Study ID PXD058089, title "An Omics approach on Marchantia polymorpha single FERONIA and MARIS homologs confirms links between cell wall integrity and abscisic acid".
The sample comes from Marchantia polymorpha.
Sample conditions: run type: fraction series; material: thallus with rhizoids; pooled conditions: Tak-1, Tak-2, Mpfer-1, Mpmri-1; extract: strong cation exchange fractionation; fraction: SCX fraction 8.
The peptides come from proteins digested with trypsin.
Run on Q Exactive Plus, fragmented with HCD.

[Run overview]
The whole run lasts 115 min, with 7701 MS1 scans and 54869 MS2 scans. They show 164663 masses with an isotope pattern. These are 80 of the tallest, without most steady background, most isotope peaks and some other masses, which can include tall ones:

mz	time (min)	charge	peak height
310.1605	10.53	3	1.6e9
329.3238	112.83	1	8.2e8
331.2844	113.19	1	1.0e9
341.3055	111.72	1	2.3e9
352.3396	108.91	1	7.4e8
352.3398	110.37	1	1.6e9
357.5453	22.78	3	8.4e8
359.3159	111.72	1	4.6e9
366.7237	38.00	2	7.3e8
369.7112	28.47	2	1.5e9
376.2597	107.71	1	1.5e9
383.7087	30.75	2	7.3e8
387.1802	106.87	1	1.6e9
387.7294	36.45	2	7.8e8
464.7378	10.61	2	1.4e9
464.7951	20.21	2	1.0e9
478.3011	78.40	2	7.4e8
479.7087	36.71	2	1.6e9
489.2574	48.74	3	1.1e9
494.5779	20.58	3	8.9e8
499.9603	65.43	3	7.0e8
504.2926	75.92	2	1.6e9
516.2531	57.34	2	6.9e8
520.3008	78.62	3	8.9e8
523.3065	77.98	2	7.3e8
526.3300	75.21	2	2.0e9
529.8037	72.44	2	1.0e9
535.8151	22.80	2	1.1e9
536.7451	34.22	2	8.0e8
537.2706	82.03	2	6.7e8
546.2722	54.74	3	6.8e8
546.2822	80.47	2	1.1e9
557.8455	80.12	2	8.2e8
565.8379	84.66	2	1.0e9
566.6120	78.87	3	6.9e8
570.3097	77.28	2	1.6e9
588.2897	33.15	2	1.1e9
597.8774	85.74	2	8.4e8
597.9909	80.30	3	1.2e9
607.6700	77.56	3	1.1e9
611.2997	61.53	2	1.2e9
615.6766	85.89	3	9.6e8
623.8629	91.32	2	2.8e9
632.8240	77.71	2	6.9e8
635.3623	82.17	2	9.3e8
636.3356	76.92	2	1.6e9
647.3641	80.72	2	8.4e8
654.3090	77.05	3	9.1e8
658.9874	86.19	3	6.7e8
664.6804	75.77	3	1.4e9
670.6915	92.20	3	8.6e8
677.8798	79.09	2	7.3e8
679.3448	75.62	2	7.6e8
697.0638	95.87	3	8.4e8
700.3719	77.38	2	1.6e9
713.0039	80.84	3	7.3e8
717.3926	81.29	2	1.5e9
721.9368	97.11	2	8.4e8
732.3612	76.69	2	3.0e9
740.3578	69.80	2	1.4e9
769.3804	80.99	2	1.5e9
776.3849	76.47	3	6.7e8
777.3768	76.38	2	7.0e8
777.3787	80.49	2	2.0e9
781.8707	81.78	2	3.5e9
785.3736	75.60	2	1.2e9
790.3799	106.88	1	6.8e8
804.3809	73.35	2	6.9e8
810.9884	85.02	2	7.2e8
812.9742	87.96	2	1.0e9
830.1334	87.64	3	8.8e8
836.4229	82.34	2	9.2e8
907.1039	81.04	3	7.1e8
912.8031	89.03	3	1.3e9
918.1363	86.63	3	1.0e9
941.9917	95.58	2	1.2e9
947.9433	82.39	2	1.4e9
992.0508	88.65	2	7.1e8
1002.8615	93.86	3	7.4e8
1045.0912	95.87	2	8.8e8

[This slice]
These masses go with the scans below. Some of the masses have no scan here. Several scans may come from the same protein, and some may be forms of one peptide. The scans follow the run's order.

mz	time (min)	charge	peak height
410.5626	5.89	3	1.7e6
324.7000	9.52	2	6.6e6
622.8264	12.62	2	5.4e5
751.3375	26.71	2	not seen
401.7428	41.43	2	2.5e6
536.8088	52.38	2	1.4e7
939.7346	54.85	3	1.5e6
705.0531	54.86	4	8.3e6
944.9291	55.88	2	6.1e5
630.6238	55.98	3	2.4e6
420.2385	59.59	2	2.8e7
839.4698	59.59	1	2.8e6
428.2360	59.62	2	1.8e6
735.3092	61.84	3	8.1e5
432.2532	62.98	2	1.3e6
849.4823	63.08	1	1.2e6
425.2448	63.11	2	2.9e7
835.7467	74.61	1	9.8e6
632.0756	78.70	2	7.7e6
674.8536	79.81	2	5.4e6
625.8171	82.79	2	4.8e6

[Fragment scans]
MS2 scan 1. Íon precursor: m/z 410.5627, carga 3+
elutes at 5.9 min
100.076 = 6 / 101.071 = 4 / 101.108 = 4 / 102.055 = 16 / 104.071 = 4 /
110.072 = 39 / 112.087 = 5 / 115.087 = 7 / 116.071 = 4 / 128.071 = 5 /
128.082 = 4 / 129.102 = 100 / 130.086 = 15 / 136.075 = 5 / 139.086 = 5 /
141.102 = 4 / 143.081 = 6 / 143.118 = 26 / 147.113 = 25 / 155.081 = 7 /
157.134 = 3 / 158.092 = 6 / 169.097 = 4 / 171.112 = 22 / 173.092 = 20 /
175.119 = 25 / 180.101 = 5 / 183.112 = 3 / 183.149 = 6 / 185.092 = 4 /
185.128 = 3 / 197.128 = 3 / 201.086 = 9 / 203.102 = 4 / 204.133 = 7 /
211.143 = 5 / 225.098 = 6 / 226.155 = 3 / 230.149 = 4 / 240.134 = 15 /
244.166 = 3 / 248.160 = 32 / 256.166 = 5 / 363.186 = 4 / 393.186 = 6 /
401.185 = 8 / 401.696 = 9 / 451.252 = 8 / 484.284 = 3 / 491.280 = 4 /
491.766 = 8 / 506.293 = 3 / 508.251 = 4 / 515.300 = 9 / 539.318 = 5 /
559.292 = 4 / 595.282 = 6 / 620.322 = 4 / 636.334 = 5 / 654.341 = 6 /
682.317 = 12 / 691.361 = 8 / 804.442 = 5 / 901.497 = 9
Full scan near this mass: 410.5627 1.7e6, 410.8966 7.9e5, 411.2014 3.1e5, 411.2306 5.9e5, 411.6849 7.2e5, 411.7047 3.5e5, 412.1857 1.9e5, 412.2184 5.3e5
Proposed peptide: AEKPLAEKDTK
Chance of being right: 99%
Close rivals: n/a
Peak labels:
100.076 = 6 n/a / 101.071 = 4 n/a / 101.108 = 4 immonium K / 102.055 = 16 immonium E / 104.071 = 4 n/a /
110.072 = 39 n/a / 112.087 = 5 n/a / 115.087 = 7 n/a / 116.071 = 4 y2-NH3++ / 128.071 = 5 n/a /
128.082 = 4 n/a / 129.102 = 100 y1-H2O / 130.086 = 15 y1-NH3 / 136.075 = 5 n/a / 139.086 = 5 n/a /
141.102 = 4 n/a / 143.081 = 6 n/a / 143.118 = 26 n/a / 147.113 = 25 y1 / 155.081 = 7 n/a /
157.134 = 3 n/a / 158.092 = 6 n/a / 169.097 = 4 n/a / 171.112 = 22 n/a / 173.092 = 20 a2 /
175.119 = 25 n/a / 180.101 = 5 n/a / 183.112 = 3 n/a / 183.149 = 6 n/a / 185.092 = 4 n/a /
185.128 = 3 n/a / 197.128 = 3 n/a / 201.086 = 9 b2 / 203.102 = 4 n/a / 204.133 = 7 n/a /
211.143 = 5 n/a / 225.098 = 6 n/a / 226.155 = 3 n/a / 230.149 = 4 y2-H2O / 240.134 = 15 n/a /
244.166 = 3 n/a / 248.160 = 32 y2 / 256.166 = 5 n/a / 363.186 = 4 y3 / 393.186 = 6 n/a /
401.185 = 8 n/a / 401.696 = 9 n/a / 451.252 = 8 y8++ / 484.284 = 3 n/a / 491.280 = 4 y4 /
491.766 = 8 b9++ / 506.293 = 3 y9-H2O++ / 508.251 = 4 n/a / 515.300 = 9 y9++ / 539.318 = 5 b5 /
559.292 = 4 n/a / 595.282 = 6 n/a / 620.322 = 4 y5 / 636.334 = 5 n/a / 654.341 = 6 int PLAEKD /
682.317 = 12 n/a / 691.361 = 8 y6 / 804.442 = 5 y7 / 901.497 = 9 y8

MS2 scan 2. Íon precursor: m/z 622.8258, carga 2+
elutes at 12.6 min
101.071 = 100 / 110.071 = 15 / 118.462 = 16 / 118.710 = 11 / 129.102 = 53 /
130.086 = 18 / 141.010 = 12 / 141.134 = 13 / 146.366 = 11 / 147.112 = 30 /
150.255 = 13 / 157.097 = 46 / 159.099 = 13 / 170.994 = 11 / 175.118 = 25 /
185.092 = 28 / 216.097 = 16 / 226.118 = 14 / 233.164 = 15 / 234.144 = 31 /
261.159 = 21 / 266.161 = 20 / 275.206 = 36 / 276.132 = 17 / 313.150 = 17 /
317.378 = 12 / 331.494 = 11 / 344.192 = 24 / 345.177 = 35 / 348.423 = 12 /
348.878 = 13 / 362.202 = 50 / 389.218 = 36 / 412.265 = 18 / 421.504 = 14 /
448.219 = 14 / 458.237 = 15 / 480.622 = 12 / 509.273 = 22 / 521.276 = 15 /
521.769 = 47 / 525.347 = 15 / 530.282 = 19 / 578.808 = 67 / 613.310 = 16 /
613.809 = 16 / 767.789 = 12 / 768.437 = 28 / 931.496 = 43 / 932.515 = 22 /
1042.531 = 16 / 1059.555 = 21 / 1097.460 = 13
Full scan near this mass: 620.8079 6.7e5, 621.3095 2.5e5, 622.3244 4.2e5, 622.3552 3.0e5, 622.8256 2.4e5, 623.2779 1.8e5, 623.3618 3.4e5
Proposed peptide: SPQYDQIHKK at M+1
Chance of being right: 99%
Close rivals: n/a
Peak labels:
101.071 = 100 immonium Q / 110.071 = 15 immonium H / 118.462 = 16 n/a / 118.710 = 11 n/a / 129.102 = 53 y1-H2O /
130.086 = 18 y1-NH3 / 141.010 = 12 n/a / 141.134 = 13 n/a / 146.366 = 11 n/a / 147.112 = 30 y1 /
150.255 = 13 n/a / 157.097 = 46 a2 / 159.099 = 13 n/a / 170.994 = 11 n/a / 175.118 = 25 n/a /
185.092 = 28 b2 / 216.097 = 16 n/a / 226.118 = 14 int PQ / 233.164 = 15 n/a / 234.144 = 31 n/a /
261.159 = 21 n/a / 266.161 = 20 int HK / 275.206 = 36 y2 / 276.132 = 17 n/a / 313.150 = 17 b3 /
317.378 = 12 n/a / 331.494 = 11 n/a / 344.192 = 24 n/a / 345.177 = 35 n/a / 348.423 = 12 n/a /
348.878 = 13 n/a / 362.202 = 50 n/a / 389.218 = 36 n/a / 412.265 = 18 y3 / 421.504 = 14 n/a /
448.219 = 14 n/a / 458.237 = 15 n/a / 480.622 = 12 n/a / 509.273 = 22 n/a / 521.276 = 15 y8-H2O++ /
521.769 = 47 y8-NH3++ / 525.347 = 15 y4 / 530.282 = 19 y8++ / 578.808 = 67 y9++ / 613.310 = 16 n/a /
613.809 = 16 precursor-NH3++ / 767.789 = 12 n/a / 768.437 = 28 y6 / 931.496 = 43 y7 / 932.515 = 22 n/a /
1042.531 = 16 y8-NH3 / 1059.555 = 21 y8 / 1097.460 = 13 n/a

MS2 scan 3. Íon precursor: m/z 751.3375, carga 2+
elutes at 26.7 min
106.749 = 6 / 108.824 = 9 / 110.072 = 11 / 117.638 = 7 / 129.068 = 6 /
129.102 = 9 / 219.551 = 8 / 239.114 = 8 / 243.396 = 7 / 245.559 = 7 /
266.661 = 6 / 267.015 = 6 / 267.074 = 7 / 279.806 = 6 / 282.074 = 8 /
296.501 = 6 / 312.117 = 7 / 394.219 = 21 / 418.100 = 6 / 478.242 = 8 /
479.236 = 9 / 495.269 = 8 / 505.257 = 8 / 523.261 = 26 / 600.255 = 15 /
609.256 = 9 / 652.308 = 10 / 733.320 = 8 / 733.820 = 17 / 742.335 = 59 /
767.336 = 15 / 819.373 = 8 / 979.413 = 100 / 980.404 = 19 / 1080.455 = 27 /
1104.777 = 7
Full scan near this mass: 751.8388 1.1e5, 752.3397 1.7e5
Proposed peptide: LGNHTPDDSTMTGR
Chance of being right: 90%
Close rivals: n/a
Peak labels:
106.749 = 6 n/a / 108.824 = 9 n/a / 110.072 = 11 immonium H / 117.638 = 7 n/a / 129.068 = 6 n/a /
129.102 = 9 n/a / 219.551 = 8 n/a / 239.114 = 8 int HT / 243.396 = 7 n/a / 245.559 = 7 n/a /
266.661 = 6 n/a / 267.015 = 6 n/a / 267.074 = 7 n/a / 279.806 = 6 n/a / 282.074 = 8 n/a /
296.501 = 6 n/a / 312.117 = 7 n/a / 394.219 = 21 n/a / 418.100 = 6 n/a / 478.242 = 8 n/a /
479.236 = 9 n/a / 495.269 = 8 a5 / 505.257 = 8 b5-H2O / 523.261 = 26 b5 / 600.255 = 15 y11-H2O++ /
609.256 = 9 y11++ / 652.308 = 10 y6 / 733.320 = 8 n/a / 733.820 = 17 n/a / 742.335 = 59 precursor-H2O++ /
767.336 = 15 y7 / 819.373 = 8 n/a / 979.413 = 100 y9 / 980.404 = 19 n/a / 1080.455 = 27 y10 /
1104.777 = 7 n/a

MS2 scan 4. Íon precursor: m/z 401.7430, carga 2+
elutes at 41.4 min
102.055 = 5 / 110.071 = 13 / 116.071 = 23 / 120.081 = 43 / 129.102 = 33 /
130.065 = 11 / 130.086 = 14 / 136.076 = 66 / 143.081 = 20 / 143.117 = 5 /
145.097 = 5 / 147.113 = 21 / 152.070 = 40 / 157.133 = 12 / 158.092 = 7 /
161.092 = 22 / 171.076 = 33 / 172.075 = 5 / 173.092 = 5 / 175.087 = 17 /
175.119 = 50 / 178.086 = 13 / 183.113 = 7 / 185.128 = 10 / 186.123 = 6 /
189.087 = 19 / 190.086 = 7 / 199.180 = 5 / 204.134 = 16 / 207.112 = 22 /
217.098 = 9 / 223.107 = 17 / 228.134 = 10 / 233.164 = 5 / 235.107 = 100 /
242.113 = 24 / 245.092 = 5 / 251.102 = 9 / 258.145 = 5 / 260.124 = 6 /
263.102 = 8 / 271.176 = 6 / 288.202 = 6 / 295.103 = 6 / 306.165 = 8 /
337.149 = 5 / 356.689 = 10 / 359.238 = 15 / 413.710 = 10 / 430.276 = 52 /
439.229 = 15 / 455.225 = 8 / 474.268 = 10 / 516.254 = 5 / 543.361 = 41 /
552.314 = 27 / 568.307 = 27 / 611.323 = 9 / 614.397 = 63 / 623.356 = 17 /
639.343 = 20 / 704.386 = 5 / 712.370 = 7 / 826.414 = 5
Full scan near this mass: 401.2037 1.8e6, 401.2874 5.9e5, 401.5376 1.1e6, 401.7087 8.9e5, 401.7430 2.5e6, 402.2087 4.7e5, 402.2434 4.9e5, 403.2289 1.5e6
Proposed peptide: STALAALR
Chance of being right: 99%
Close rivals: n/a
Peak labels:
102.055 = 5 n/a / 110.071 = 13 n/a / 116.071 = 23 n/a / 120.081 = 43 n/a / 129.102 = 33 n/a /
130.065 = 11 n/a / 130.086 = 14 n/a / 136.076 = 66 n/a / 143.081 = 20 n/a / 143.117 = 5 n/a /
145.097 = 5 n/a / 147.113 = 21 n/a / 152.070 = 40 n/a / 157.133 = 12 n/a / 158.092 = 7 y1-NH3 /
161.092 = 22 a2 / 171.076 = 33 b2-H2O / 172.075 = 5 n/a / 173.092 = 5 n/a / 175.087 = 17 n/a /
175.119 = 50 y1 / 178.086 = 13 n/a / 183.113 = 7 n/a / 185.128 = 10 n/a / 186.123 = 6 n/a /
189.087 = 19 b2 / 190.086 = 7 n/a / 199.180 = 5 n/a / 204.134 = 16 n/a / 207.112 = 22 n/a /
217.098 = 9 n/a / 223.107 = 17 n/a / 228.134 = 10 n/a / 233.164 = 5 n/a / 235.107 = 100 n/a /
242.113 = 24 b3-H2O / 245.092 = 5 n/a / 251.102 = 9 n/a / 258.145 = 5 n/a / 260.124 = 6 b3 /
263.102 = 8 n/a / 271.176 = 6 y2-NH3 / 288.202 = 6 y2 / 295.103 = 6 n/a / 306.165 = 8 n/a /
337.149 = 5 n/a / 356.689 = 10 n/a / 359.238 = 15 y3 / 413.710 = 10 n/a / 430.276 = 52 y4 /
439.229 = 15 n/a / 455.225 = 8 n/a / 474.268 = 10 n/a / 516.254 = 5 n/a / 543.361 = 41 y5 /
552.314 = 27 n/a / 568.307 = 27 n/a / 611.323 = 9 n/a / 614.397 = 63 y6 / 623.356 = 17 n/a /
639.343 = 20 n/a / 704.386 = 5 n/a / 712.370 = 7 n/a / 826.414 = 5 n/a

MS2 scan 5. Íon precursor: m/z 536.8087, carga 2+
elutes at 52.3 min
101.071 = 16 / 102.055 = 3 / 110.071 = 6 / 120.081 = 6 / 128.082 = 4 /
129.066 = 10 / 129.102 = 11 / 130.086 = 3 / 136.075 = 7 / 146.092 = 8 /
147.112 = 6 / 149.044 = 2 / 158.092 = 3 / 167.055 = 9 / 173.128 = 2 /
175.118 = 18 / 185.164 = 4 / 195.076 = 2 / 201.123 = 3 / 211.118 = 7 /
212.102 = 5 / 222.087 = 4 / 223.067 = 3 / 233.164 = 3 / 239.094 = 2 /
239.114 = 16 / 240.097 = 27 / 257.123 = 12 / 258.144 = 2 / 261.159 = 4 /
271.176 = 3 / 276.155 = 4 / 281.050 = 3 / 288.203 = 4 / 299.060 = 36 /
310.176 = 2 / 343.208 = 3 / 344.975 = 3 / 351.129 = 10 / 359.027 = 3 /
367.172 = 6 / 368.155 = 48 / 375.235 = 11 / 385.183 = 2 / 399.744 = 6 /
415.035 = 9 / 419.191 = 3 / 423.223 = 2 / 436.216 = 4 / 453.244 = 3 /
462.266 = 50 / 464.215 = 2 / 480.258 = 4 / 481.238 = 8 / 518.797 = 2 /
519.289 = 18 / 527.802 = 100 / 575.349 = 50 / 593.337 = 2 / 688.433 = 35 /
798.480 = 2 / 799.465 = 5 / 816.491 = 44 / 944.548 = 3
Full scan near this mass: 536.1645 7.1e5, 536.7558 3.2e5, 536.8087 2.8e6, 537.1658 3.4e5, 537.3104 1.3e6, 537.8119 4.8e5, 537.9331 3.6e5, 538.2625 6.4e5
Proposed peptide: QQQLLSSIR
Chance of being right: 99%
Close rivals: n/a
Peak labels:
101.071 = 16 a1 / 102.055 = 3 n/a / 110.071 = 6 n/a / 120.081 = 6 n/a / 128.082 = 4 n/a /
129.066 = 10 n/a / 129.102 = 11 n/a / 130.086 = 3 n/a / 136.075 = 7 n/a / 146.092 = 8 n/a /
147.112 = 6 n/a / 149.044 = 2 n/a / 158.092 = 3 y1-NH3 / 167.055 = 9 n/a / 173.128 = 2 int LS-CO /
175.118 = 18 y1 / 185.164 = 4 n/a / 195.076 = 2 n/a / 201.123 = 3 int LS / 211.118 = 7 n/a /
212.102 = 5 n/a / 222.087 = 4 n/a / 223.067 = 3 n/a / 233.164 = 3 n/a / 239.094 = 2 n/a /
239.114 = 16 b2-H2O / 240.097 = 27 b2-NH3 / 257.123 = 12 b2 / 258.144 = 2 n/a / 261.159 = 4 n/a /
271.176 = 3 y2-NH3 / 276.155 = 4 n/a / 281.050 = 3 n/a / 288.203 = 4 y2 / 299.060 = 36 n/a /
310.176 = 2 n/a / 343.208 = 3 n/a / 344.975 = 3 n/a / 351.129 = 10 n/a / 359.027 = 3 n/a /
367.172 = 6 b3-H2O / 368.155 = 48 b3-NH3 / 375.235 = 11 y3 / 385.183 = 2 b3 / 399.744 = 6 y7-H2O++ /
415.035 = 9 n/a / 419.191 = 3 n/a / 423.223 = 2 n/a / 436.216 = 4 n/a / 453.244 = 3 n/a /
462.266 = 50 y4 / 464.215 = 2 n/a / 480.258 = 4 b4-H2O / 481.238 = 8 b4-NH3 / 518.797 = 2 n/a /
519.289 = 18 n/a / 527.802 = 100 precursor-H2O++ / 575.349 = 50 y5 / 593.337 = 2 b5-H2O / 688.433 = 35 y6 /
798.480 = 2 y7-H2O / 799.465 = 5 y7-NH3 / 816.491 = 44 y7 / 944.548 = 3 y8

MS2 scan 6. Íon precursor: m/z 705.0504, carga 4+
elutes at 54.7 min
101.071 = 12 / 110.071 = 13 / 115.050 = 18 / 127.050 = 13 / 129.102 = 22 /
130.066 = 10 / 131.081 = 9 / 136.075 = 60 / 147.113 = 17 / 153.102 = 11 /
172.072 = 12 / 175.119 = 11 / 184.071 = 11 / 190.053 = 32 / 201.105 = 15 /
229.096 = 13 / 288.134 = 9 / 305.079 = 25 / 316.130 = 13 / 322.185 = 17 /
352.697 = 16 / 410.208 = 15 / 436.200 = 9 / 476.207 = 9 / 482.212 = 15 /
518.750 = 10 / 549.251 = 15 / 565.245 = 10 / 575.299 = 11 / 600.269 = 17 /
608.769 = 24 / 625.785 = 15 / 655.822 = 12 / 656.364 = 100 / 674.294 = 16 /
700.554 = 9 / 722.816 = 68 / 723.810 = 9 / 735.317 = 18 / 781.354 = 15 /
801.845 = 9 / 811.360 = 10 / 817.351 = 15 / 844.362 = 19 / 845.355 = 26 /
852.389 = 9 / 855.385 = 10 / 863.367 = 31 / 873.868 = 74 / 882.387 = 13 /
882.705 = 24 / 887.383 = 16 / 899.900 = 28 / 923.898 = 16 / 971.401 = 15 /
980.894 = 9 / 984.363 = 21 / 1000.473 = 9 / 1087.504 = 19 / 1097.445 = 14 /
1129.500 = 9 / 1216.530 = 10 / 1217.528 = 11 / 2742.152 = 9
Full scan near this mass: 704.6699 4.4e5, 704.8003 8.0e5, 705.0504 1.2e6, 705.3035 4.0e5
Proposed peptide: GGGGGGGGRNEDVGGYEQDYDDRPEFR at M+1
Chance of being right: 85%
Close rivals: GGGGGGGGRN[Deamidated]EDVGGYEQDYDDRPEFR, 15%
Deamidation and a 13C precursor both add about 1 Da.
Peak labels (best match):
101.071 = 12 immonium Q / 110.071 = 13 n/a / 115.050 = 18 b2 / 127.050 = 13 n/a / 129.102 = 22 n/a /
130.066 = 10 n/a / 131.081 = 9 n/a / 136.075 = 60 immonium Y / 147.113 = 17 n/a / 153.102 = 11 n/a /
172.072 = 12 b3 / 175.119 = 11 y1 / 184.071 = 11 n/a / 190.053 = 32 n/a / 201.105 = 15 n/a /
229.096 = 13 b4 / 288.134 = 9 n/a / 305.079 = 25 n/a / 316.130 = 13 n/a / 322.185 = 17 y2 /
352.697 = 16 y5++ / 410.208 = 15 y6++ / 436.200 = 9 n/a / 476.207 = 9 n/a / 482.212 = 15 n/a /
518.750 = 10 n/a / 549.251 = 15 y8++ / 565.245 = 10 n/a / 575.299 = 11 n/a / 600.269 = 17 n/a /
608.769 = 24 n/a / 625.785 = 15 n/a / 655.822 = 12 n/a / 656.364 = 100 n/a / 674.294 = 16 b16++ /
700.554 = 9 precursor-NH3++++ / 722.816 = 68 n/a / 723.810 = 9 n/a / 735.317 = 18 y11++ / 781.354 = 15 n/a /
801.845 = 9 n/a / 811.360 = 10 n/a / 817.351 = 15 n/a / 844.362 = 19 y22+++ / 845.355 = 26 y13++ /
852.389 = 9 n/a / 855.385 = 10 n/a / 863.367 = 31 y23+++ / 873.868 = 74 y14++ / 882.387 = 13 y24+++ /
882.705 = 24 n/a / 887.383 = 16 n/a / 899.900 = 28 n/a / 923.898 = 16 n/a / 971.401 = 15 b12 /
980.894 = 9 n/a / 984.363 = 21 n/a / 1000.473 = 9 n/a / 1087.504 = 19 n/a / 1097.445 = 14 n/a /
1129.500 = 9 n/a / 1216.530 = 10 n/a / 1217.528 = 11 n/a / 2742.152 = 9 y26-NH3

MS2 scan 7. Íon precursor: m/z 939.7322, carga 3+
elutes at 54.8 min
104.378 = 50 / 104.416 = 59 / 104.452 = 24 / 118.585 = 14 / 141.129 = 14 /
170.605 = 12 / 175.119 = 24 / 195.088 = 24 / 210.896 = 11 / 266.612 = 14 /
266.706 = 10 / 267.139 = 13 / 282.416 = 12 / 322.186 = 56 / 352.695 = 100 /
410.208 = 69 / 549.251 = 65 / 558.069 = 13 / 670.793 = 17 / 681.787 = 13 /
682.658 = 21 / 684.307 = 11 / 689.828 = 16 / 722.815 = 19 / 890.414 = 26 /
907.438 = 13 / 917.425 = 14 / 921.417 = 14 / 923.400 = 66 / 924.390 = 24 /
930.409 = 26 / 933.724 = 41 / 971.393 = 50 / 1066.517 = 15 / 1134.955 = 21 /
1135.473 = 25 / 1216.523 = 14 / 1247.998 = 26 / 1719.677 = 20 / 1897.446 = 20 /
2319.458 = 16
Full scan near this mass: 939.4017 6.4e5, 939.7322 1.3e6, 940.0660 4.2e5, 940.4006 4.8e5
Proposed peptide: GGGGGGGGRNEDVGGYEQDYDDRPEFR at M+1
Chance of being right: 90%
Close rivals: n/a
Peak labels:
104.378 = 50 n/a / 104.416 = 59 n/a / 104.452 = 24 n/a / 118.585 = 14 n/a / 141.129 = 14 n/a /
170.605 = 12 n/a / 175.119 = 24 y1 / 195.088 = 24 n/a / 210.896 = 11 n/a / 266.612 = 14 n/a /
266.706 = 10 n/a / 267.139 = 13 n/a / 282.416 = 12 n/a / 322.186 = 56 y2 / 352.695 = 100 y5++ /
410.208 = 69 y6++ / 549.251 = 65 y8++ / 558.069 = 13 n/a / 670.793 = 17 y10++ / 681.787 = 13 n/a /
682.658 = 21 n/a / 684.307 = 11 n/a / 689.828 = 16 n/a / 722.815 = 19 n/a / 890.414 = 26 n/a /
907.438 = 13 n/a / 917.425 = 14 n/a / 921.417 = 14 n/a / 923.400 = 66 y15++ / 924.390 = 24 n/a /
930.409 = 26 n/a / 933.724 = 41 precursor-NH3+++ / 971.393 = 50 b12 / 1066.517 = 15 n/a / 1134.955 = 21 b23++ /
1135.473 = 25 n/a / 1216.523 = 14 n/a / 1247.998 = 26 b25++ / 1719.677 = 20 b19 / 1897.446 = 20 n/a /
2319.458 = 16 n/a

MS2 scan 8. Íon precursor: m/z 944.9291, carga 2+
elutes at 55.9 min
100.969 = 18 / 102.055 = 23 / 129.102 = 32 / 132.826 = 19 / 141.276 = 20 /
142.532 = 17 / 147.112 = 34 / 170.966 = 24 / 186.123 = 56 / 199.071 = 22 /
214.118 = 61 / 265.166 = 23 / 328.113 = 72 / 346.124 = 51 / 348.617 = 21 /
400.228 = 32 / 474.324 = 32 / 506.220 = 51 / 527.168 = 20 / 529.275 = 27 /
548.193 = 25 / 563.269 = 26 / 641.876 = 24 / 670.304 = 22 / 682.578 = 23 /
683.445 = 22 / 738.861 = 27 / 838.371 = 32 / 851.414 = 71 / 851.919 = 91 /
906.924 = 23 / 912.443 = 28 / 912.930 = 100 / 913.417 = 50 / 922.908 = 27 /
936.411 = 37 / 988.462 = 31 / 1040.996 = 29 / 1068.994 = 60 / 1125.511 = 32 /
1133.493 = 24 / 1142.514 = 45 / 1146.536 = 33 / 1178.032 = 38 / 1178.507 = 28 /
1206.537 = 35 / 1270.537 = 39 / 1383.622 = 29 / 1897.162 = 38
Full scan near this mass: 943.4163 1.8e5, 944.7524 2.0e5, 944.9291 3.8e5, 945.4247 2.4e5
Proposed peptide: NVYEIHQM[Oxidation]YEGSFQK
Chance of being right: 80%
Close rivals: n/a
Peak labels:
100.969 = 18 n/a / 102.055 = 23 immonium E / 129.102 = 32 y1-H2O / 132.826 = 19 n/a / 141.276 = 20 n/a /
142.532 = 17 n/a / 147.112 = 34 y1 / 170.966 = 24 n/a / 186.123 = 56 a2 / 199.071 = 22 n/a /
214.118 = 61 b2 / 265.166 = 23 n/a / 328.113 = 72 n/a / 346.124 = 51 n/a / 348.617 = 21 n/a /
400.228 = 32 n/a / 474.324 = 32 n/a / 506.220 = 51 b4 / 527.168 = 20 n/a / 529.275 = 27 n/a /
548.193 = 25 n/a / 563.269 = 26 n/a / 641.876 = 24 n/a / 670.304 = 22 n/a / 682.578 = 23 n/a /
683.445 = 22 n/a / 738.861 = 27 n/a / 838.371 = 32 y13++ / 851.414 = 71 n/a / 851.919 = 91 n/a /
906.924 = 23 n/a / 912.443 = 28 n/a / 912.930 = 100 precursor-CH4SO++ / 913.417 = 50 n/a / 922.908 = 27 n/a /
936.411 = 37 precursor-NH3++ / 988.462 = 31 n/a / 1040.996 = 29 n/a / 1068.994 = 60 n/a / 1125.511 = 32 n/a /
1133.493 = 24 y9 / 1142.514 = 45 n/a / 1146.536 = 33 n/a / 1178.032 = 38 n/a / 1178.507 = 28 n/a /
1206.537 = 35 n/a / 1270.537 = 39 y10 / 1383.622 = 29 y11 / 1897.162 = 38 n/a

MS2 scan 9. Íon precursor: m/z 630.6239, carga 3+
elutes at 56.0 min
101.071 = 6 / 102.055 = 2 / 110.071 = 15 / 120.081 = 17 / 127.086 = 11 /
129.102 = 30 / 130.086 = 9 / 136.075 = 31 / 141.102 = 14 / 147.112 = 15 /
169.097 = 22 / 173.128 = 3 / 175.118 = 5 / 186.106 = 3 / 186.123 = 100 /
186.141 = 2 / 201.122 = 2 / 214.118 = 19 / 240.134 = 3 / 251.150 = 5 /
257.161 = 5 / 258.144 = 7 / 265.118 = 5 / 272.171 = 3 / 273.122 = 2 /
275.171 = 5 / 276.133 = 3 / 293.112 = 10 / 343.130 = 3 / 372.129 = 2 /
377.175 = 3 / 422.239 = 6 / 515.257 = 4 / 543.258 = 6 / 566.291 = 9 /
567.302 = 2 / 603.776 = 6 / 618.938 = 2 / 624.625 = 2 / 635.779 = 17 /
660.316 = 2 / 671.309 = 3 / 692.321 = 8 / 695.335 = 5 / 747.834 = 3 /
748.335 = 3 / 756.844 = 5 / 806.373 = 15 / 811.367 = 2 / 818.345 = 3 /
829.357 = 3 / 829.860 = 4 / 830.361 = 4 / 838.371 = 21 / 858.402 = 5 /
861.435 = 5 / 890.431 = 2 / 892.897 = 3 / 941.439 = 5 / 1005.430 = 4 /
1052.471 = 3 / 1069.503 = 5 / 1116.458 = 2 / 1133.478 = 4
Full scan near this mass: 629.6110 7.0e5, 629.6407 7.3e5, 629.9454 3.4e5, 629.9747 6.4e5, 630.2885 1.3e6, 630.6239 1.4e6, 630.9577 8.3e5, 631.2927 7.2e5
Proposed peptide: NVYEIHQM[Oxidation]YEGSFQK at M+1
Chance of being right: 99%
Close rivals: n/a
Peak labels:
101.071 = 6 immonium Q / 102.055 = 2 immonium E / 110.071 = 15 immonium H / 120.081 = 17 immonium F / 127.086 = 11 n/a /
129.102 = 30 y1-H2O / 130.086 = 9 y1-NH3 / 136.075 = 31 immonium Y / 141.102 = 14 n/a / 147.112 = 15 y1 /
169.097 = 22 n/a / 173.128 = 3 n/a / 175.118 = 5 n/a / 186.106 = 3 n/a / 186.123 = 100 a2 /
186.141 = 2 n/a / 201.122 = 2 n/a / 214.118 = 19 b2 / 240.134 = 3 n/a / 251.150 = 5 int IH /
257.161 = 5 y2-H2O / 258.144 = 7 y2-NH3 / 265.118 = 5 int YE-CO / 272.171 = 3 n/a / 273.122 = 2 n/a /
275.171 = 5 y2 / 276.133 = 3 int FQ / 293.112 = 10 int YE / 343.130 = 3 n/a / 372.129 = 2 n/a /
377.175 = 3 n/a / 422.239 = 6 y3 / 515.257 = 4 n/a / 543.258 = 6 int YEIH / 566.291 = 9 y5 /
567.302 = 2 n/a / 603.776 = 6 y10-CH4SO++ / 618.938 = 2 n/a / 624.625 = 2 n/a / 635.779 = 17 y10++ /
660.316 = 2 n/a / 671.309 = 3 n/a / 692.321 = 8 y11++ / 695.335 = 5 y6 / 747.834 = 3 y12-H2O++ /
748.335 = 3 y12-NH3++ / 756.844 = 5 y12++ / 806.373 = 15 y13-CH4SO++ / 811.367 = 2 n/a / 818.345 = 3 n/a /
829.357 = 3 n/a / 829.860 = 4 y13-NH3++ / 830.361 = 4 y13-NH3++ isotope / 838.371 = 21 y13++ / 858.402 = 5 y7 /
861.435 = 5 n/a / 890.431 = 2 n/a / 892.897 = 3 n/a / 941.439 = 5 y8-CH4SO / 1005.430 = 4 y8 /
1052.471 = 3 n/a / 1069.503 = 5 n/a / 1116.458 = 2 y9-NH3 / 1133.478 = 4 y9

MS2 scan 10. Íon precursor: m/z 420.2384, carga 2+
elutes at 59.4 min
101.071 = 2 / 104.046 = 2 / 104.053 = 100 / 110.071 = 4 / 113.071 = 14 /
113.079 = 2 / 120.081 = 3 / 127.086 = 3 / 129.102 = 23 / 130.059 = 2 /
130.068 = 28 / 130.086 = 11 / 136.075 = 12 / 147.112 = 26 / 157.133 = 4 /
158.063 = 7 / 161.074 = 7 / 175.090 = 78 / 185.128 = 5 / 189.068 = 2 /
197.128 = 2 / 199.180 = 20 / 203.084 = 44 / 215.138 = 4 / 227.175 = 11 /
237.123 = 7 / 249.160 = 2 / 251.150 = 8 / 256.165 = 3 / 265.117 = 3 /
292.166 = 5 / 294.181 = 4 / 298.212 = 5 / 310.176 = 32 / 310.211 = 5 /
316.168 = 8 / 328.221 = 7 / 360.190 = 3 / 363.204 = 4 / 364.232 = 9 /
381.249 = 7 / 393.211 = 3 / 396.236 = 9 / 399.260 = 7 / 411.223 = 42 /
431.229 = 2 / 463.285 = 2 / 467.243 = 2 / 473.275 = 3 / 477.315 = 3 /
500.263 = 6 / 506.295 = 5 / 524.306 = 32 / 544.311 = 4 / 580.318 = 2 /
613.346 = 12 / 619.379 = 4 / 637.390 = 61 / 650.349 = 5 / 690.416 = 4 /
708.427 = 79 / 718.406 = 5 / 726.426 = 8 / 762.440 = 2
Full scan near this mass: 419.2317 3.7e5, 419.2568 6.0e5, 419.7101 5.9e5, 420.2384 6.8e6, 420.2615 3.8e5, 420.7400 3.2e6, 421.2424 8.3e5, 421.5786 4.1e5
Proposed peptide: MALLTYK
Chance of being right: 99%
Close rivals: n/a
Peak labels:
101.071 = 2 n/a / 104.046 = 2 n/a / 104.053 = 100 immonium M / 110.071 = 4 n/a / 113.071 = 14 n/a /
113.079 = 2 n/a / 120.081 = 3 n/a / 127.086 = 3 n/a / 129.102 = 23 y1-H2O / 130.059 = 2 n/a /
130.068 = 28 n/a / 130.086 = 11 y1-NH3 / 136.075 = 12 immonium Y / 147.112 = 26 y1 / 157.133 = 4 int AL-CO /
158.063 = 7 n/a / 161.074 = 7 n/a / 175.090 = 78 a2 / 185.128 = 5 int AL / 189.068 = 2 n/a /
197.128 = 2 int LT-H2O / 199.180 = 20 int LL-CO / 203.084 = 44 b2 / 215.138 = 4 int LT / 227.175 = 11 int LL /
237.123 = 7 int TY-CO / 249.160 = 2 n/a / 251.150 = 8 n/a / 256.165 = 3 n/a / 265.117 = 3 int TY /
292.166 = 5 y2-H2O / 294.181 = 4 n/a / 298.212 = 5 int ALL / 310.176 = 32 y2 / 310.211 = 5 int LLT-H2O /
316.168 = 8 b3 / 328.221 = 7 int LLT / 360.190 = 3 n/a / 363.204 = 4 n/a / 364.232 = 9 n/a /
381.249 = 7 n/a / 393.211 = 3 y3-H2O / 396.236 = 9 n/a / 399.260 = 7 int ALLT / 411.223 = 42 y3 /
431.229 = 2 n/a / 463.285 = 2 n/a / 467.243 = 2 n/a / 473.275 = 3 n/a / 477.315 = 3 n/a /
500.263 = 6 n/a / 506.295 = 5 y4-H2O / 524.306 = 32 y4 / 544.311 = 4 n/a / 580.318 = 2 n/a /
613.346 = 12 n/a / 619.379 = 4 y5-H2O / 637.390 = 61 y5 / 650.349 = 5 n/a / 690.416 = 4 y6-H2O /
708.427 = 79 y6 / 718.406 = 5 n/a / 726.426 = 8 n/a / 762.440 = 2 n/a

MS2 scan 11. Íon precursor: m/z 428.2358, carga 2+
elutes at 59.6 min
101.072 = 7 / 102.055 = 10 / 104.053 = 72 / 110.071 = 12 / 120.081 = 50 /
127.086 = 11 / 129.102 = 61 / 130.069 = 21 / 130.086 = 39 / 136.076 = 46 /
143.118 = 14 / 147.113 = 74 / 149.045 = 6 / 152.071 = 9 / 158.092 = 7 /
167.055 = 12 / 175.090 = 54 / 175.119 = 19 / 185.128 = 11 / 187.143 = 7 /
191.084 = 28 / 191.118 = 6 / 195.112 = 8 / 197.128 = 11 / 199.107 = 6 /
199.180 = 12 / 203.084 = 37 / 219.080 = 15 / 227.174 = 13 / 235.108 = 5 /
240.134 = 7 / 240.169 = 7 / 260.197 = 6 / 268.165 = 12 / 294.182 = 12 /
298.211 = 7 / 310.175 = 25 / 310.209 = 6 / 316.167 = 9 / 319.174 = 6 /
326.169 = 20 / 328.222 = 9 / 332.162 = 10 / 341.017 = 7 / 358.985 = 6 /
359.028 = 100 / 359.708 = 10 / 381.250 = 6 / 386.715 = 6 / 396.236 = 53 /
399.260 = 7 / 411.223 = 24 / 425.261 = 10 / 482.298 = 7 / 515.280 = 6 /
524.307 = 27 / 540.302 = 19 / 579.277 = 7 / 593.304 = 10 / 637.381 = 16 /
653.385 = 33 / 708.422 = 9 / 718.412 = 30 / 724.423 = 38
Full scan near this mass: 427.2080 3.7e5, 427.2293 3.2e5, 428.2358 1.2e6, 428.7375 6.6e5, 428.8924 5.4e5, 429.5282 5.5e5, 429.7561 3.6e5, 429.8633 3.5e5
Against scan 10, the neutral mass is about 15.99 Da heavier. The peaks in common include that scan's y1, y2, y3, y4, y5 and y6. Shifted by that mass: scan 10's b2 to 219.08, b3 to 332.16.
Proposed peptide: M[Oxidation]ALLTYK
Chance of being right: 99%
Close rivals: n/a
Peak labels:
101.072 = 7 n/a / 102.055 = 10 n/a / 104.053 = 72 immonium M / 110.071 = 12 n/a / 120.081 = 50 n/a /
127.086 = 11 n/a / 129.102 = 61 y1-H2O / 130.069 = 21 n/a / 130.086 = 39 y1-NH3 / 136.076 = 46 immonium Y /
143.118 = 14 n/a / 147.113 = 74 y1 / 149.045 = 6 n/a / 152.071 = 9 n/a / 158.092 = 7 n/a /
167.055 = 12 n/a / 175.090 = 54 n/a / 175.119 = 19 n/a / 185.128 = 11 n/a / 187.143 = 7 n/a /
191.084 = 28 a2 / 191.118 = 6 n/a / 195.112 = 8 n/a / 197.128 = 11 n/a / 199.107 = 6 n/a /
199.180 = 12 n/a / 203.084 = 37 n/a / 219.080 = 15 b2 / 227.174 = 13 n/a / 235.108 = 5 n/a /
240.134 = 7 n/a / 240.169 = 7 n/a / 260.197 = 6 n/a / 268.165 = 12 b3-CH4SO / 294.182 = 12 n/a /
298.211 = 7 int ALL / 310.175 = 25 y2 / 310.209 = 6 int LLT-H2O / 316.167 = 9 n/a / 319.174 = 6 n/a /
326.169 = 20 n/a / 328.222 = 9 int LLT / 332.162 = 10 b3 / 341.017 = 7 n/a / 358.985 = 6 n/a /
359.028 = 100 n/a / 359.708 = 10 n/a / 381.250 = 6 b4-CH4SO / 386.715 = 6 n/a / 396.236 = 53 precursor-CH4SO++ /
399.260 = 7 int ALLT / 411.223 = 24 y3 / 425.261 = 10 n/a / 482.298 = 7 b5-CH4SO / 515.280 = 6 n/a /
524.307 = 27 y4 / 540.302 = 19 n/a / 579.277 = 7 n/a / 593.304 = 10 n/a / 637.381 = 16 y5 /
653.385 = 33 n/a / 708.422 = 9 y6 / 718.412 = 30 n/a / 724.423 = 38 n/a

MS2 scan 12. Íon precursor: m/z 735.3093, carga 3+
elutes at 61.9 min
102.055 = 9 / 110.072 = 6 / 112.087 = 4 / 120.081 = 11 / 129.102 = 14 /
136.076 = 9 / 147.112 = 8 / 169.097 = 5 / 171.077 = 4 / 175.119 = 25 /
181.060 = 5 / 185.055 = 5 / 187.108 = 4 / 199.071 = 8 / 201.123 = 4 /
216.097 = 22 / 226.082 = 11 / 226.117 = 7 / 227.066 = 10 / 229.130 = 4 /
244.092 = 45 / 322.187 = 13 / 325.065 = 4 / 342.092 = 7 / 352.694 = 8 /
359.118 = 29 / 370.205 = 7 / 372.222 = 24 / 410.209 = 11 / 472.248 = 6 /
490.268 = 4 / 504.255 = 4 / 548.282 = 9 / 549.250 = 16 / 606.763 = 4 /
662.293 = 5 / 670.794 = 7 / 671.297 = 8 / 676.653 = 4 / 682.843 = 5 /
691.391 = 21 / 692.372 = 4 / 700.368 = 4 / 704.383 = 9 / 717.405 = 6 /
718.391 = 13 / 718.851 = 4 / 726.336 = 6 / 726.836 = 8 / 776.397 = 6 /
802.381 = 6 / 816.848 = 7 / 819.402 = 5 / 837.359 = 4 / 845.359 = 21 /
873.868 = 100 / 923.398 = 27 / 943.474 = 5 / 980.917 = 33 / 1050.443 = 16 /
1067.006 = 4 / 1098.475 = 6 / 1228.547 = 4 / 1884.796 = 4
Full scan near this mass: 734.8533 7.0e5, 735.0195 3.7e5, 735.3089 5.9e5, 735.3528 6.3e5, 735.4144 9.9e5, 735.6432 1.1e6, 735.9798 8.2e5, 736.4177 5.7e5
Proposed peptide: NEDVGGYEQDYDDRPEFR
Chance of being right: 99%
Close rivals: n/a
Peak labels:
102.055 = 9 immonium E / 110.072 = 6 n/a / 112.087 = 4 immonium R-NH3 / 120.081 = 11 immonium F / 129.102 = 14 n/a /
136.076 = 9 immonium Y / 147.112 = 8 n/a / 169.097 = 5 n/a / 171.077 = 4 n/a / 175.119 = 25 y1 /
181.060 = 5 n/a / 185.055 = 5 n/a / 187.108 = 4 n/a / 199.071 = 8 n/a / 201.123 = 4 n/a /
216.097 = 22 a2 / 226.082 = 11 b2-H2O / 226.117 = 7 y3++ / 227.066 = 10 b2-NH3 / 229.130 = 4 n/a /
244.092 = 45 b2 / 322.187 = 13 y2 / 325.065 = 4 n/a / 342.092 = 7 b3-NH3 / 352.694 = 8 y5++ /
359.118 = 29 b3 / 370.205 = 7 n/a / 372.222 = 24 n/a / 410.209 = 11 y6++ / 472.248 = 6 n/a /
490.268 = 4 n/a / 504.255 = 4 n/a / 548.282 = 9 y4 / 549.250 = 16 y8++ / 606.763 = 4 y9++ /
662.293 = 5 n/a / 670.794 = 7 y10++ / 671.297 = 8 y10++ isotope / 676.653 = 4 n/a / 682.843 = 5 n/a /
691.391 = 21 n/a / 692.372 = 4 n/a / 700.368 = 4 n/a / 704.383 = 9 y5 / 717.405 = 6 n/a /
718.391 = 13 n/a / 718.851 = 4 n/a / 726.336 = 6 n/a / 726.836 = 8 n/a / 776.397 = 6 n/a /
802.381 = 6 y6-NH3 / 816.848 = 7 y12++ / 819.402 = 5 y6 / 837.359 = 4 n/a / 845.359 = 21 y13++ /
873.868 = 100 y14++ / 923.398 = 27 y15++ / 943.474 = 5 n/a / 980.917 = 33 y16++ / 1050.443 = 16 n/a /
1067.006 = 4 n/a / 1098.475 = 6 n/a / 1228.547 = 4 n/a / 1884.796 = 4 n/a

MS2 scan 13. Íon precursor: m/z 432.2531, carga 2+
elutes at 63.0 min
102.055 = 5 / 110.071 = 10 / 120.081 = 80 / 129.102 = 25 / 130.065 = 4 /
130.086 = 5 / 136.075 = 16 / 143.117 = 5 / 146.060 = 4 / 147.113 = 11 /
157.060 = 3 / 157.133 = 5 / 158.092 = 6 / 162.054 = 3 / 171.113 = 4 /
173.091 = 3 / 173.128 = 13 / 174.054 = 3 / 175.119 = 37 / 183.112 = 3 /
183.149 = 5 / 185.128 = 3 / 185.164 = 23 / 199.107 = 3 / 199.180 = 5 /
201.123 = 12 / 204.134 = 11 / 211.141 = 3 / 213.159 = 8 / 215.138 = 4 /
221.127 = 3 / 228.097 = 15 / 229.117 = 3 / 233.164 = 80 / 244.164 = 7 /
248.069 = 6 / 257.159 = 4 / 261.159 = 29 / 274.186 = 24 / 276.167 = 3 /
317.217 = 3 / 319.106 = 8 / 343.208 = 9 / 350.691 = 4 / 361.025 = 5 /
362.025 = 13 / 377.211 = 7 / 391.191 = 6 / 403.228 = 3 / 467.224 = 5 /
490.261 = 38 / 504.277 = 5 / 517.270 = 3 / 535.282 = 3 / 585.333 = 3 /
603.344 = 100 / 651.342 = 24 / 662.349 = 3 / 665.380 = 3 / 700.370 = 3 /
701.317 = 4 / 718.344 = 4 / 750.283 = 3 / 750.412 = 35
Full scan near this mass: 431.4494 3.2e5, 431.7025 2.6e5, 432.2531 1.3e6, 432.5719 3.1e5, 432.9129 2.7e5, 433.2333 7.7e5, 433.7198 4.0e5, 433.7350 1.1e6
Proposed peptide: LFLSEVR
Chance of being right: 95%
Close rivals: n/a
Peak labels:
102.055 = 5 immonium E / 110.071 = 10 n/a / 120.081 = 80 immonium F / 129.102 = 25 n/a / 130.065 = 4 n/a /
130.086 = 5 n/a / 136.075 = 16 n/a / 143.117 = 5 n/a / 146.060 = 4 n/a / 147.113 = 11 n/a /
157.060 = 3 n/a / 157.133 = 5 n/a / 158.092 = 6 y1-NH3 / 162.054 = 3 n/a / 171.113 = 4 n/a /
173.091 = 3 n/a / 173.128 = 13 int LS-CO / 174.054 = 3 n/a / 175.119 = 37 y1 / 183.112 = 3 int LS-H2O /
183.149 = 5 n/a / 185.128 = 3 n/a / 185.164 = 23 n/a / 199.107 = 3 n/a / 199.180 = 5 n/a /
201.123 = 12 int LS / 204.134 = 11 n/a / 211.141 = 3 n/a / 213.159 = 8 n/a / 215.138 = 4 n/a /
221.127 = 3 n/a / 228.097 = 15 n/a / 229.117 = 3 int EV / 233.164 = 80 a2 / 244.164 = 7 n/a /
248.069 = 6 n/a / 257.159 = 4 y2-NH3 / 261.159 = 29 b2 / 274.186 = 24 y2 / 276.167 = 3 n/a /
317.217 = 3 n/a / 319.106 = 8 n/a / 343.208 = 9 n/a / 350.691 = 4 n/a / 361.025 = 5 n/a /
362.025 = 13 n/a / 377.211 = 7 n/a / 391.191 = 6 n/a / 403.228 = 3 y3 / 467.224 = 5 n/a /
490.261 = 38 y4 / 504.277 = 5 n/a / 517.270 = 3 n/a / 535.282 = 3 n/a / 585.333 = 3 y5-H2O /
603.344 = 100 y5 / 651.342 = 24 n/a / 662.349 = 3 n/a / 665.380 = 3 n/a / 700.370 = 3 n/a /
701.317 = 4 n/a / 718.344 = 4 n/a / 750.283 = 3 n/a / 750.412 = 35 y6

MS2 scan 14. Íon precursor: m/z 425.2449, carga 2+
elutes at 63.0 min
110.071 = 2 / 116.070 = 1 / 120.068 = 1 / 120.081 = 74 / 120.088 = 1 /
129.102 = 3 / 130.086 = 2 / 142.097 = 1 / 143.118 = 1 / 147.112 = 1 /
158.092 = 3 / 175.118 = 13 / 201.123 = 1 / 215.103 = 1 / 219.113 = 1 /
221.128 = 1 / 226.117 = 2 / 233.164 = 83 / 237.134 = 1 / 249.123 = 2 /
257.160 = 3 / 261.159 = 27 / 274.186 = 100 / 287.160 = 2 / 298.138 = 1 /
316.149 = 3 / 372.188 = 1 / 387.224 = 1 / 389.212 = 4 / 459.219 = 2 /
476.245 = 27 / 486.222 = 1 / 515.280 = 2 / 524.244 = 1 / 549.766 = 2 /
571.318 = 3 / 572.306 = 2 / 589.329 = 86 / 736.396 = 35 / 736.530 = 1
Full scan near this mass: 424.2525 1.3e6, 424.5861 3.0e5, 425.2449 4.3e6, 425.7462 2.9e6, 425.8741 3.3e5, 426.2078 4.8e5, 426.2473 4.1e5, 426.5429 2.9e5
Proposed peptide: LFLSDVR
Chance of being right: 99%
Close rivals: n/a
Peak labels:
110.071 = 2 n/a / 116.070 = 1 n/a / 120.068 = 1 n/a / 120.081 = 74 immonium F / 120.088 = 1 n/a /
129.102 = 3 n/a / 130.086 = 2 n/a / 142.097 = 1 n/a / 143.118 = 1 n/a / 147.112 = 1 n/a /
158.092 = 3 y1-NH3 / 175.118 = 13 y1 / 201.123 = 1 int LS / 215.103 = 1 int DV / 219.113 = 1 n/a /
221.128 = 1 n/a / 226.117 = 2 n/a / 233.164 = 83 a2 / 237.134 = 1 n/a / 249.123 = 2 n/a /
257.160 = 3 y2-NH3 / 261.159 = 27 b2 / 274.186 = 100 y2 / 287.160 = 2 n/a / 298.138 = 1 int LSD-H2O /
316.149 = 3 int LSD / 372.188 = 1 y3-NH3 / 387.224 = 1 n/a / 389.212 = 4 y3 / 459.219 = 2 y4-NH3 /
476.245 = 27 y4 / 486.222 = 1 n/a / 515.280 = 2 n/a / 524.244 = 1 n/a / 549.766 = 2 n/a /
571.318 = 3 y5-H2O / 572.306 = 2 y5-NH3 / 589.329 = 86 y5 / 736.396 = 35 y6 / 736.530 = 1 n/a

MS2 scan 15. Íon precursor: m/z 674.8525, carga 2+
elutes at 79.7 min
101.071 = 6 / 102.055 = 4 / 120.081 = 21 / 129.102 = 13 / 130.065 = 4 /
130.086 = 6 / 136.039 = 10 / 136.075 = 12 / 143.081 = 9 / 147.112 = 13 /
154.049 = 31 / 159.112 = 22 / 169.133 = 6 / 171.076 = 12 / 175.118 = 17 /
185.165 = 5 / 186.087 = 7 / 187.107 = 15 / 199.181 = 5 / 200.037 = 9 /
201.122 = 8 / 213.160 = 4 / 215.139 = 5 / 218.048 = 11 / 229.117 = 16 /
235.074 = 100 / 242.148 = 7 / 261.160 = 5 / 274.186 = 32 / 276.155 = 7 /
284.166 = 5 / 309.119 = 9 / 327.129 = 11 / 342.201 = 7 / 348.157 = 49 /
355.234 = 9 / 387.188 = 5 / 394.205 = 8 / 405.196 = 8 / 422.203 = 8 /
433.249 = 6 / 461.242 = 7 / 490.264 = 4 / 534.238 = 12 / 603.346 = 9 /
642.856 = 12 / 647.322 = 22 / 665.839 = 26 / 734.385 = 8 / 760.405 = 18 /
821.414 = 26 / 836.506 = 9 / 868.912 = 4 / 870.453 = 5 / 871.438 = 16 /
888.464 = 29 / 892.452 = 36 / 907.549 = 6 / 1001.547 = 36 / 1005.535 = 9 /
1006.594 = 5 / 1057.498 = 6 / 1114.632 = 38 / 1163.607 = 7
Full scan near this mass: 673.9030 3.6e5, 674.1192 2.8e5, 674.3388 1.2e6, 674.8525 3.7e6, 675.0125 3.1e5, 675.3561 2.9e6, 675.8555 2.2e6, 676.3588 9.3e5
Proposed peptide: SM[Oxidation]IIQILEEEK
Chance of being right: 99%
Close rivals: n/a
Peak labels:
101.071 = 6 immonium Q / 102.055 = 4 immonium E / 120.081 = 21 n/a / 129.102 = 13 y1-H2O / 130.065 = 4 n/a /
130.086 = 6 y1-NH3 / 136.039 = 10 n/a / 136.075 = 12 n/a / 143.081 = 9 n/a / 147.112 = 13 y1 /
154.049 = 31 n/a / 159.112 = 22 n/a / 169.133 = 6 n/a / 171.076 = 12 b2-CH4SO / 175.118 = 17 n/a /
185.165 = 5 n/a / 186.087 = 7 n/a / 187.107 = 15 n/a / 199.181 = 5 n/a / 200.037 = 9 n/a /
201.122 = 8 n/a / 213.160 = 4 n/a / 215.139 = 5 n/a / 218.048 = 11 n/a / 229.117 = 16 n/a /
235.074 = 100 b2 / 242.148 = 7 int IQ / 261.160 = 5 n/a / 274.186 = 32 n/a / 276.155 = 7 y2 /
284.166 = 5 n/a / 309.119 = 9 n/a / 327.129 = 11 n/a / 342.201 = 7 n/a / 348.157 = 49 b3 /
355.234 = 9 int IIQ / 387.188 = 5 y3-H2O / 394.205 = 8 n/a / 405.196 = 8 y3 / 422.203 = 8 n/a /
433.249 = 6 a4 / 461.242 = 7 b4 / 490.264 = 4 n/a / 534.238 = 12 y4 / 603.346 = 9 n/a /
642.856 = 12 precursor-CH4SO++ / 647.322 = 22 y5 / 665.839 = 26 n/a / 734.385 = 8 n/a / 760.405 = 18 y6 /
821.414 = 26 n/a / 836.506 = 9 n/a / 868.912 = 4 n/a / 870.453 = 5 y7-H2O / 871.438 = 16 y7-NH3 /
888.464 = 29 y7 / 892.452 = 36 n/a / 907.549 = 6 n/a / 1001.547 = 36 y8 / 1005.535 = 9 n/a /
1006.594 = 5 n/a / 1057.498 = 6 n/a / 1114.632 = 38 y9 / 1163.607 = 7 n/a

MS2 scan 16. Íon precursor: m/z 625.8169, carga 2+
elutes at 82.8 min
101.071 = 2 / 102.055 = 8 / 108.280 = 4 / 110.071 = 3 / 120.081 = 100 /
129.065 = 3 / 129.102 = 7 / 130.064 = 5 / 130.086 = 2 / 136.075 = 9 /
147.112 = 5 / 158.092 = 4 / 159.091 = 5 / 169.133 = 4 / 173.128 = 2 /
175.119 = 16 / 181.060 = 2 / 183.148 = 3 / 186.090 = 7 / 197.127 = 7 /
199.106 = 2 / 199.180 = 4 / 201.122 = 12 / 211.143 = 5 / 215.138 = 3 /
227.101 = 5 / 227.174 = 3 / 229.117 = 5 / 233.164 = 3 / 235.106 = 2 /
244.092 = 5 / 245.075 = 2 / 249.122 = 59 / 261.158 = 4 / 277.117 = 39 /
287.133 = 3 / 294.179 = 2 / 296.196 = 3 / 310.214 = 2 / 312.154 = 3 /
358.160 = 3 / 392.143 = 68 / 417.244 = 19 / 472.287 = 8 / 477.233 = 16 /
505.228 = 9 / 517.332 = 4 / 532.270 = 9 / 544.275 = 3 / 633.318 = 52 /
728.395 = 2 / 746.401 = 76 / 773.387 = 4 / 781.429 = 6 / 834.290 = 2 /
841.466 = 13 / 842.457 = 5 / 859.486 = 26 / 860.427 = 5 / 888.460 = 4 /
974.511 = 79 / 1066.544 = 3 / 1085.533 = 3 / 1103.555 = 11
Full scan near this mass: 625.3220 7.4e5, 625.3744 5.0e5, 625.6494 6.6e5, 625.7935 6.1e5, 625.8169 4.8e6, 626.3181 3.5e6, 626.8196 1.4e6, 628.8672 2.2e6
Proposed peptide: FEDIITDLER
Chance of being right: 99%
Close rivals: n/a
Peak labels:
101.071 = 2 n/a / 102.055 = 8 immonium E / 108.280 = 4 n/a / 110.071 = 3 n/a / 120.081 = 100 immonium F /
129.065 = 3 n/a / 129.102 = 7 n/a / 130.064 = 5 n/a / 130.086 = 2 n/a / 136.075 = 9 n/a /
147.112 = 5 n/a / 158.092 = 4 y1-NH3 / 159.091 = 5 n/a / 169.133 = 4 n/a / 173.128 = 2 n/a /
175.119 = 16 y1 / 181.060 = 2 n/a / 183.148 = 3 n/a / 186.090 = 7 n/a / 197.127 = 7 int IT-H2O /
199.106 = 2 n/a / 199.180 = 4 int II-CO / 201.122 = 12 int DI-CO / 211.143 = 5 n/a / 215.138 = 3 int IT /
227.101 = 5 n/a / 227.174 = 3 int II / 229.117 = 5 int DI / 233.164 = 3 n/a / 235.106 = 2 n/a /
244.092 = 5 n/a / 245.075 = 2 int ED / 249.122 = 59 a2 / 261.158 = 4 n/a / 277.117 = 39 b2 /
287.133 = 3 y2-NH3 / 294.179 = 2 n/a / 296.196 = 3 n/a / 310.214 = 2 n/a / 312.154 = 3 n/a /
358.160 = 3 int EDI / 392.143 = 68 b3 / 417.244 = 19 y3 / 472.287 = 8 n/a / 477.233 = 16 a4 /
505.228 = 9 b4 / 517.332 = 4 n/a / 532.270 = 9 y4 / 544.275 = 3 n/a / 633.318 = 52 y5 /
728.395 = 2 y6-H2O / 746.401 = 76 y6 / 773.387 = 4 n/a / 781.429 = 6 n/a / 834.290 = 2 n/a /
841.466 = 13 n/a / 842.457 = 5 y7-NH3 / 859.486 = 26 y7 / 860.427 = 5 n/a / 888.460 = 4 n/a /
974.511 = 79 y8 / 1066.544 = 3 n/a / 1085.533 = 3 n/a / 1103.555 = 11 y9

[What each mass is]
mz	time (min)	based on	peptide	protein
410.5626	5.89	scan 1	AEKPLAEKDTK	Chromo domain-containing protein (A0A176VQH2)
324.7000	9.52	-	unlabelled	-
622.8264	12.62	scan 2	SPQYDQIHKK at M+1	Eukaryotic translation initiation factor 3 subunit L (A0A176WAH9)
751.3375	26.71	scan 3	LGNHTPDDSTMTGR	Chromo domain-containing protein (A0A176VQH2)
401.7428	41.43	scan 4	STALAALR	Chromo domain-containing protein (A0A176VQH2)
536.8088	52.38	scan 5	QQQLLSSIR	Eukaryotic translation initiation factor 3 subunit L (A0A176WAH9)
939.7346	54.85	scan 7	GGGGGGGGRNEDVGGYEQDYDDRPEFR at M+1	Eukaryotic translation initiation factor 3 subunit L (A0A176WAH9)
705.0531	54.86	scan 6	GGGGGGGGRNEDVGGYEQDYDDRPEFR at M+1	Eukaryotic translation initiation factor 3 subunit L (A0A176WAH9)
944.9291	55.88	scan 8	NVYEIHQM[Oxidation]YEGSFQK (uncertain)	Eukaryotic translation initiation factor 3 subunit L (A0A176WAH9), if the peptide is right
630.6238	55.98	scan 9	NVYEIHQM[Oxidation]YEGSFQK at M+1	Eukaryotic translation initiation factor 3 subunit L (A0A176WAH9)
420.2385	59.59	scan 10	MALLTYK	Eukaryotic translation initiation factor 3 subunit L (A0A176WAH9)
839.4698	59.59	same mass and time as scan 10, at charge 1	MALLTYK	Eukaryotic translation initiation factor 3 subunit L (A0A176WAH9)
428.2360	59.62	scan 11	M[Oxidation]ALLTYK	Eukaryotic translation initiation factor 3 subunit L (A0A176WAH9)
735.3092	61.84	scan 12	NEDVGGYEQDYDDRPEFR	Eukaryotic translation initiation factor 3 subunit L (A0A176WAH9)
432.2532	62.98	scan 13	LFLSEVR	a variant or close relative of Eukaryotic translation initiation factor 3 subunit L (A0A176WAH9)
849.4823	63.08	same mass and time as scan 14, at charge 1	LFLSDVR	Eukaryotic translation initiation factor 3 subunit L (A0A176WAH9)
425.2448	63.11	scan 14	LFLSDVR	Eukaryotic translation initiation factor 3 subunit L (A0A176WAH9)
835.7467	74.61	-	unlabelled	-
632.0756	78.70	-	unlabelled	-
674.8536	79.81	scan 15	SM[Oxidation]IIQILEEEK	Eukaryotic translation initiation factor 3 subunit L (A0A176WAH9)
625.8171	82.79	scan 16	FEDIITDLER	Eukaryotic translation initiation factor 3 subunit L (A0A176WAH9)

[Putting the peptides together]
- Scans 1, 3 and 4: 3 peptides of Chromo domain-containing protein (AXG93_412s1040, A0A176VQH2). These scans cover residues 29-42, 279-289 and 558-565 of its 984 residues.
- Scans 2, 5, 6, 7, 9, 10, 11, 12, 13, 14, 15 and 16: 10 peptides of Eukaryotic translation initiation factor 3 subunit L (AXG93_246s1010, A0A176WAH9) or of its close relatives. Scan 8 may belong here too.